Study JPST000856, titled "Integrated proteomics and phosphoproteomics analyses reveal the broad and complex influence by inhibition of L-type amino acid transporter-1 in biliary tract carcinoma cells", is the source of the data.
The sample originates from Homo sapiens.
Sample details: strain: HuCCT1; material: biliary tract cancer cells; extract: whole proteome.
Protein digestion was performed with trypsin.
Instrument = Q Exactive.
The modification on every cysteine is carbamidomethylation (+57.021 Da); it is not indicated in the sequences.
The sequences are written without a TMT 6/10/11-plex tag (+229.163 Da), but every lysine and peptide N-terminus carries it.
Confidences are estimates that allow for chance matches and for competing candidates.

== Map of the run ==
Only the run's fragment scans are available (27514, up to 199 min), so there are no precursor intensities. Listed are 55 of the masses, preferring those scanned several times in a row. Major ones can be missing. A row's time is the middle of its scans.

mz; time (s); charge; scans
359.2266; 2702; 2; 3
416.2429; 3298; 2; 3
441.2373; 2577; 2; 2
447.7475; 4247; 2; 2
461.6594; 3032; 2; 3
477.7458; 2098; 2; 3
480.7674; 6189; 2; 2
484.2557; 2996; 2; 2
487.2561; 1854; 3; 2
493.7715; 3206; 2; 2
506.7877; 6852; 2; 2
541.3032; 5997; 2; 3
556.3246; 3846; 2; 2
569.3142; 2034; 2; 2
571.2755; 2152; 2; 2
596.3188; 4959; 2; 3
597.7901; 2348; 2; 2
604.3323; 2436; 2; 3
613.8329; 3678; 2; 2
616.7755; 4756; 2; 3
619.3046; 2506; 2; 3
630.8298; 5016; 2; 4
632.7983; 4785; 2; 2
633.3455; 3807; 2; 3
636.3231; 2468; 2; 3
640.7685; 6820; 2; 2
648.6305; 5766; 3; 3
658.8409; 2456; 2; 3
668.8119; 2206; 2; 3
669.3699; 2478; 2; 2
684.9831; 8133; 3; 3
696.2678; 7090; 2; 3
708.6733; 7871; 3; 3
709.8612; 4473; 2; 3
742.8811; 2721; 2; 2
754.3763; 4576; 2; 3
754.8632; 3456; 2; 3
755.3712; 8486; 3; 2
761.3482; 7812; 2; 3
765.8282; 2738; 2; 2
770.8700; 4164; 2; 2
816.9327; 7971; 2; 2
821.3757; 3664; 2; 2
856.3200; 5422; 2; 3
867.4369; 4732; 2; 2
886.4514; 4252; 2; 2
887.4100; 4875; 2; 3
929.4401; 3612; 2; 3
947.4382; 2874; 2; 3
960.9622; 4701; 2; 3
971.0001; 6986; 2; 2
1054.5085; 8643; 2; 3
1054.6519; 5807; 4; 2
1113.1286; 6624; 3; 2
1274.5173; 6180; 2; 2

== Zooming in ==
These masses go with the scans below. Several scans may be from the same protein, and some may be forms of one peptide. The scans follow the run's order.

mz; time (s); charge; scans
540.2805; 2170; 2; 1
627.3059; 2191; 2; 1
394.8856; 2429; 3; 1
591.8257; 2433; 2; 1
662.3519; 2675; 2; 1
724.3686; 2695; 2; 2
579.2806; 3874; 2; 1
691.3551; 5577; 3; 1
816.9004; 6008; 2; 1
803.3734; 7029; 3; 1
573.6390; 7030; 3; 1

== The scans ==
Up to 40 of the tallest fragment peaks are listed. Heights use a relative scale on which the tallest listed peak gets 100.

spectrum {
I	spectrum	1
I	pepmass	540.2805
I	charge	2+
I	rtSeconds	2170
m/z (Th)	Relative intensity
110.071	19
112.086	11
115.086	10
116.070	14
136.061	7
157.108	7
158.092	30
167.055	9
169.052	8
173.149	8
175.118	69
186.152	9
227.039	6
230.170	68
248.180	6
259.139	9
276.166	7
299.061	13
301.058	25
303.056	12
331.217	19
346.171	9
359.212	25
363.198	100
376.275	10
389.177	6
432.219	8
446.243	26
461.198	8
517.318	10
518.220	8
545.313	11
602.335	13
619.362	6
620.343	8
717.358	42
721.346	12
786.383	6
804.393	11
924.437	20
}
Peak annotations: 175.118 y1 +R; 276.166 y2 +T; 363.198 y3 +S; 721.346 y7; 359.212 b1 +E; 446.243 b2 +S; 545.313 b3 +V; 602.335 b4 +G; 717.358 b5 +N(deam); 804.393 b6 +S; 157.108 y1-H2O; 158.092 y1-NH3; 259.139 y2-NH3; 346.171 y3-NH3; 461.198 y4-NH3; 518.220 y5-NH3; 786.383 b6-H2O; 331.217 a1; 517.318 a3; 112.086 imm. R-NH3; 230.170 intact tag
Proposed peptides:
#1 ESVGN(deam)STR: 0.99

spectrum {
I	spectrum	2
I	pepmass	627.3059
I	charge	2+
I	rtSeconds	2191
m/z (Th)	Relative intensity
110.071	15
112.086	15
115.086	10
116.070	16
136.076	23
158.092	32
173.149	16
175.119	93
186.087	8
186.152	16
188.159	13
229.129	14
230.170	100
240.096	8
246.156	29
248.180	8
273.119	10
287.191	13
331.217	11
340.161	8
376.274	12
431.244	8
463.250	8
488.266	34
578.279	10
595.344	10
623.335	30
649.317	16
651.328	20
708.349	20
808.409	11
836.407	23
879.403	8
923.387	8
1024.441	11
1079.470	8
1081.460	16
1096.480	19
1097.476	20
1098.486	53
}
Peak annotations: 175.119 y1 +R; 246.156 y2 +A; 923.387 y8; 331.217 b1 +T; 578.279 b3 +CS; 649.317 b4 +A; 879.403 b6 +TE; 158.092 y1-NH3; 229.129 y2-NH3; 463.250 a2; 112.086 imm. R-NH3; 230.170 intact tag
Proposed peptides:
#1 TCSATEEAR: 0.99

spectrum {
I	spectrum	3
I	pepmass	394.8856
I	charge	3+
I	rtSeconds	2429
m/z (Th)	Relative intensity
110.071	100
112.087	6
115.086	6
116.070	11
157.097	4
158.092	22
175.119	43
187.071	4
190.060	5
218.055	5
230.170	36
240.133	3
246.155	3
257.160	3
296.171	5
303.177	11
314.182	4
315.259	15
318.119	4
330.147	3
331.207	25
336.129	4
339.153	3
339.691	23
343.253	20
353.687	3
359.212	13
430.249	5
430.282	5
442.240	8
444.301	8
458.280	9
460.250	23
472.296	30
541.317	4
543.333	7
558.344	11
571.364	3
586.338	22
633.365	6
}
Peak annotations: 175.119 y1 +R; 331.207 y3 +GV; 460.250 y4 +E; 343.253 b1 +I; 472.296 b2 +E; 586.338 b3 +N; 158.092 y1-NH3; 257.160 y2-NH3; 314.182 y3-NH3; 442.240 y4-H2O; 353.687 b4-NH3(2+); 315.259 a1; 444.301 a2; 558.344 a3; 157.097 GV internal; 187.071 EG internal; 110.071 imm. H; 112.087 imm. R-NH3; 230.170 intact tag
Proposed peptides:
#1 IENHEGVR: 0.99

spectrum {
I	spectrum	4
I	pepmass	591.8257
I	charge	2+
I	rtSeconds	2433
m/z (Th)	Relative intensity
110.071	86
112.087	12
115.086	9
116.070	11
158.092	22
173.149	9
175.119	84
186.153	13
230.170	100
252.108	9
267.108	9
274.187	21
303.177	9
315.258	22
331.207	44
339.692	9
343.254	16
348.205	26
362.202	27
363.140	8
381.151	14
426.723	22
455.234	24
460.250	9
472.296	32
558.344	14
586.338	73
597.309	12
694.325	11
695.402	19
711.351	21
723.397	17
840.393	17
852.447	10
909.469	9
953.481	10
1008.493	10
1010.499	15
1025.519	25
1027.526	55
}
Same neutral mass as scan 3, in a different charge state and at about the same time. The peaks in common include that scan's b1, b2, b3, y1, y3 and y4.
Peak annotations: 175.119 y1 +R; 274.187 y2 +V; 331.207 y3 +G; 460.250 y4 +E; 597.309 y5 +H; 711.351 y6 +N; 840.393 y7 +E; 343.254 b1 +I; 472.296 b2 +E; 586.338 b3 +N; 723.397 b4 +H; 362.202 b4(2+); 852.447 b5 +E; 426.723 b5(2+); 909.469 b6 +G; 455.234 b6(2+); 158.092 y1-NH3; 694.325 y6-NH3; 315.258 a1; 558.344 a3; 695.402 a4; 252.108 NH internal; 267.108 HE internal; 363.140 ENH-H2O internal; 381.151 ENH internal; 110.071 imm. H; 112.087 imm. R-NH3; 230.170 intact tag
Proposed peptides:
#1 IENHEGVR: 0.99

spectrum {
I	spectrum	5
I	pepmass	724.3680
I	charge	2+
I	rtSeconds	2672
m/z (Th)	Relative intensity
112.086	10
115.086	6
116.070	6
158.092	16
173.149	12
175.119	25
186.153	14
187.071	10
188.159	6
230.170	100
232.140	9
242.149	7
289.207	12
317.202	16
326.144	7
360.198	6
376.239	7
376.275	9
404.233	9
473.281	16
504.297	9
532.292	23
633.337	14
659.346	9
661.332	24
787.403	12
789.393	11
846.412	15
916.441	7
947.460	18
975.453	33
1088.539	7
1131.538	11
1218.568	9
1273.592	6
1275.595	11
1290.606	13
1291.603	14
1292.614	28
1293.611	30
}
Peak annotations: 175.119 y1 +R; 232.140 y2 +G; 360.198 y3 +Q; 473.281 y4 +L; 659.346 y6 +GE; 787.403 y7 +Q; 916.441 y8 +E; 1131.538 y10 +SQ; 317.202 b1 +S; 404.233 b2 +S; 532.292 b3 +Q; 661.332 b4 +E; 789.393 b5 +Q; 846.412 b6 +G; 975.453 b7 +E; 1088.539 b8 +L; 158.092 y1-NH3; 289.207 a1; 376.239 a2; 504.297 a3; 633.337 a4; 947.460 a7; 187.071 GE internal; 242.149 LQ internal; 112.086 imm. R-NH3; 230.170 intact tag
Proposed peptides:
#1 SSQEQGELQGR: 0.99

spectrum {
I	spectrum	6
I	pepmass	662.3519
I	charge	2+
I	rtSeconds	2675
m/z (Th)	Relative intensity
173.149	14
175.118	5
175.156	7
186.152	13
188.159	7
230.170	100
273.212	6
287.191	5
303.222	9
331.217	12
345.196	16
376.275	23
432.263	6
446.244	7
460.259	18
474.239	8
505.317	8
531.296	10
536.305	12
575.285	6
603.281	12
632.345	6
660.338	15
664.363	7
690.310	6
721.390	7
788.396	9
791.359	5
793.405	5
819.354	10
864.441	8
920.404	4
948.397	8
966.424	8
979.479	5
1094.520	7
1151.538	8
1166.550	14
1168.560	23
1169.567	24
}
Peak annotations: 376.275 y1 +K; 536.305 y2 +C; 664.363 y3 +Q; 793.405 y4 +E; 864.441 y5 +A; 331.217 b1 +T; 460.259 b2 +E; 531.296 b3 +A; 660.338 b4 +E; 788.396 b5 +Q; 303.222 a1; 432.263 a2; 632.345 a4; 230.170 intact tag
Proposed peptides:
#1 TEAEQCK: 0.99

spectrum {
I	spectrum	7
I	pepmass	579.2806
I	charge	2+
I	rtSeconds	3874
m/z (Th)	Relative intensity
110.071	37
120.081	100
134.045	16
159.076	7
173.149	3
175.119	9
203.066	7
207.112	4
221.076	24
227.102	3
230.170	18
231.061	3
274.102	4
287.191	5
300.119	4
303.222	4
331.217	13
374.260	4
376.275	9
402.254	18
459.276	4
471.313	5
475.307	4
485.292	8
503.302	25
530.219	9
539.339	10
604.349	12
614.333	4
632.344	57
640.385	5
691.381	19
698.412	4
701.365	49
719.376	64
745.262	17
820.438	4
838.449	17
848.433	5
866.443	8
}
Peak annotations: 134.045 y1 +D; 221.076 y2 +S; 331.217 b1 +T; 402.254 b2 +A; 503.302 b3 +T; 632.344 b4 +E; 719.376 b5 +S; 866.443 b6 +F; 203.066 y2-H2O; 274.102 y3-H2O; 485.292 b3-H2O; 614.333 b4-H2O; 701.365 b5-H2O; 848.433 b6-H2O; 303.222 a1; 374.260 a2; 475.307 a3; 604.349 a4; 691.381 a5; 838.449 a6; 159.076 AS internal; 120.081 imm. F; 230.170 intact tag
Proposed peptides:
#1 TATESFASD: 0.99

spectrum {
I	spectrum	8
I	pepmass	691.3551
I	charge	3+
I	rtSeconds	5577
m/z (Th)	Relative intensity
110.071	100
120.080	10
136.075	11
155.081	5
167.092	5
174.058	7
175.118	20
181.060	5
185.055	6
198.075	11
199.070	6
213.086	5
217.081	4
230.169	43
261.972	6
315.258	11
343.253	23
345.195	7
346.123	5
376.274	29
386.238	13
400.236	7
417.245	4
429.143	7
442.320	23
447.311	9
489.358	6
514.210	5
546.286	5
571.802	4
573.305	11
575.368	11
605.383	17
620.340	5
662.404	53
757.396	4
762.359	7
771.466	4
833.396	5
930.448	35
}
Peak annotations: 175.118 y1 +R; 417.245 y3 +IE; 546.286 y4 +E; 762.359 y6 +SQ(deam); 833.396 y7 +A; 930.448 y8 +P; 343.253 b1 +I; 442.320 b2 +V; 605.383 b3 +Y; 662.404 b4 +G; 400.236 b5(2+) +H; 571.802 b8(2+) +LDD; 315.258 a1; 199.070 SQ(deam)-H2O internal; 213.086 DP internal; 217.081 SQ(deam) internal; 346.123 SQ(deam)E internal; 514.210 PASQ(deam)E internal; 110.071 imm. H; 136.075 imm. Y; 230.169 intact tag
Proposed peptides:
#1 IVYGHLDDPASQ(deam)EIER: 0.98

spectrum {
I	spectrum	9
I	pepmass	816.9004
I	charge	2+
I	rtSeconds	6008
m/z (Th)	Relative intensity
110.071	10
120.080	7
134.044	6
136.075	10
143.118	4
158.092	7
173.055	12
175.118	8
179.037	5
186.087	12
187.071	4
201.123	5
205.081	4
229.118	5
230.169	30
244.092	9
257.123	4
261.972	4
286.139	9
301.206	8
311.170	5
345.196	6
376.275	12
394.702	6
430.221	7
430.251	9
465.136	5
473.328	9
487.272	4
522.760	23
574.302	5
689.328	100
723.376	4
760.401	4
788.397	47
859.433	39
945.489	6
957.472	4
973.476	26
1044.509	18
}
Peak annotations: 134.044 y1 +D; 205.081 y2 +A; 301.206 b1 +A; 430.251 b2 +E; 487.272 b3 +G; 574.302 b4 +S; 689.328 b5 +D; 788.397 b6 +V; 859.433 b7 +A; 973.476 b8 +N; 1044.509 b9 +A; 187.071 y2-H2O; 244.092 y3-H2O; 760.401 a6; 158.092 AN-CO internal; 173.055 DG internal; 186.087 AN internal; 201.123 LD-CO internal; 229.118 LD internal; 257.123 ANA internal; 286.139 DVA internal; 230.169 intact tag
Proposed peptides:
#1 AEGSDVANAVLDGAD: 0.99

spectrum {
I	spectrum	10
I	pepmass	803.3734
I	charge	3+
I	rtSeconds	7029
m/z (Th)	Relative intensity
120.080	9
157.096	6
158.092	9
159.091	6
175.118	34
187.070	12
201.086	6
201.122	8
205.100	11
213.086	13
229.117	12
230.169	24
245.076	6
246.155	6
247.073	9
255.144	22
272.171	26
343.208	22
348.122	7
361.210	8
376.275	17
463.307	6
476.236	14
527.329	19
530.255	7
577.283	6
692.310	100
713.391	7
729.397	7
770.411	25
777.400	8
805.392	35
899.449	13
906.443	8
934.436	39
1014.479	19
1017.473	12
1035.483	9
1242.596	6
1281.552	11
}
Peak annotations: 175.118 y1 +R; 272.171 y2 +P; 343.208 y3 +A; 527.329 y5 +AL; 713.391 y7 +GE; 770.411 y8 +G; 899.449 y9 +Q(deam); 1014.479 y10 +D; 1242.596 y12 +DL; 361.210 b1 +M; 476.236 b2 +D; 577.283 b3 +T; 692.310 b4 +D; 805.392 b5 +L; 934.436 b6 +E; 1035.483 b7 +T; 1281.552 b9 +MD; 158.092 y1-NH3; 255.144 y2-NH3; 1017.473 b7-H2O; 777.400 a5; 906.443 a6; 187.070 Q(deam)G internal; 201.086 EA internal; 201.122 DL-CO internal; 229.117 DL internal; 245.076 DQ(deam) internal; 247.073 MD internal; 348.122 TMD internal; 230.169 intact tag
Proposed peptides:
#1 MDTDLETMDLDQ(deam)GGEALAPR: 0.99

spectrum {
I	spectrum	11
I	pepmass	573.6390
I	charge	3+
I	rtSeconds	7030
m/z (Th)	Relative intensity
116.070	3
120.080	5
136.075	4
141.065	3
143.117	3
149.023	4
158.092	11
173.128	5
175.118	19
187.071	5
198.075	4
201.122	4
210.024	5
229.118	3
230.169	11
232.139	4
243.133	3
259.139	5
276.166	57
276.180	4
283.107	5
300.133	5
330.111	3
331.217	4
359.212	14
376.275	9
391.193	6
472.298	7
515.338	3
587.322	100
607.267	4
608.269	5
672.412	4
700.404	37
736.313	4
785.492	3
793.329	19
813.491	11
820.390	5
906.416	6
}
Peak annotations: 175.118 y1 +R; 276.166 y2 +T; 391.193 y3 +D; 607.267 y5 +TD; 736.313 y6 +Q(deam); 793.329 y7 +G; 906.416 y8 +L; 359.212 b1 +E; 472.298 b2 +I; 587.322 b3 +D; 700.404 b4 +L; 813.491 b5 +L; 158.092 y1-NH3; 259.139 y2-NH3; 331.217 a1; 672.412 a4; 785.492 a5; 187.071 GQ(deam) internal; 201.122 ID-CO internal; 229.118 ID internal; 230.169 intact tag
Proposed peptides:
#1 EIDLLLGQ(deam)TDDTR: 0.99

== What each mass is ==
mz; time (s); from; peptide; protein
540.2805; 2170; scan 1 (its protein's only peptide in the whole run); ESVGN(deam)STR; PTPA (rests on one peptide)
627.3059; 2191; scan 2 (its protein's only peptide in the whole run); TCSATEEAR; MATN3 (rests on one peptide)
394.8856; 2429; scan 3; IENHEGVR; PKM
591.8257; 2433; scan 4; IENHEGVR; PKM
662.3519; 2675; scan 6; TEAEQCK; SNRNP200
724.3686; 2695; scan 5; SSQEQGELQGR; HIP1R
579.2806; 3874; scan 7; TATESFASD; PKM
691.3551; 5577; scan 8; IVYGHLDDPASQ(deam)EIER; ACO2
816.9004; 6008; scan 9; AEGSDVANAVLDGAD; PKM
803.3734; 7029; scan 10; MDTDLETMDLDQ(deam)GGEALAPR; SNRNP200
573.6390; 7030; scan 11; EIDLLLGQ(deam)TDDTR; SNRNP200

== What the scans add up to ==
- Scans 3, 4, 7 and 9: 3 peptides of Pyruvate kinase PKM (PKM, P14618). These scans cover residues 93-101, 271-278 and 343-357 of its 531 residues.
- Scans 6, 10 and 11: 3 peptides of U5 small nuclear ribonucleoprotein 200 kDa helicase (SNRNP200, O75643). These scans cover residues 156-168, 387-406 and 764-770 of its 2136 residues.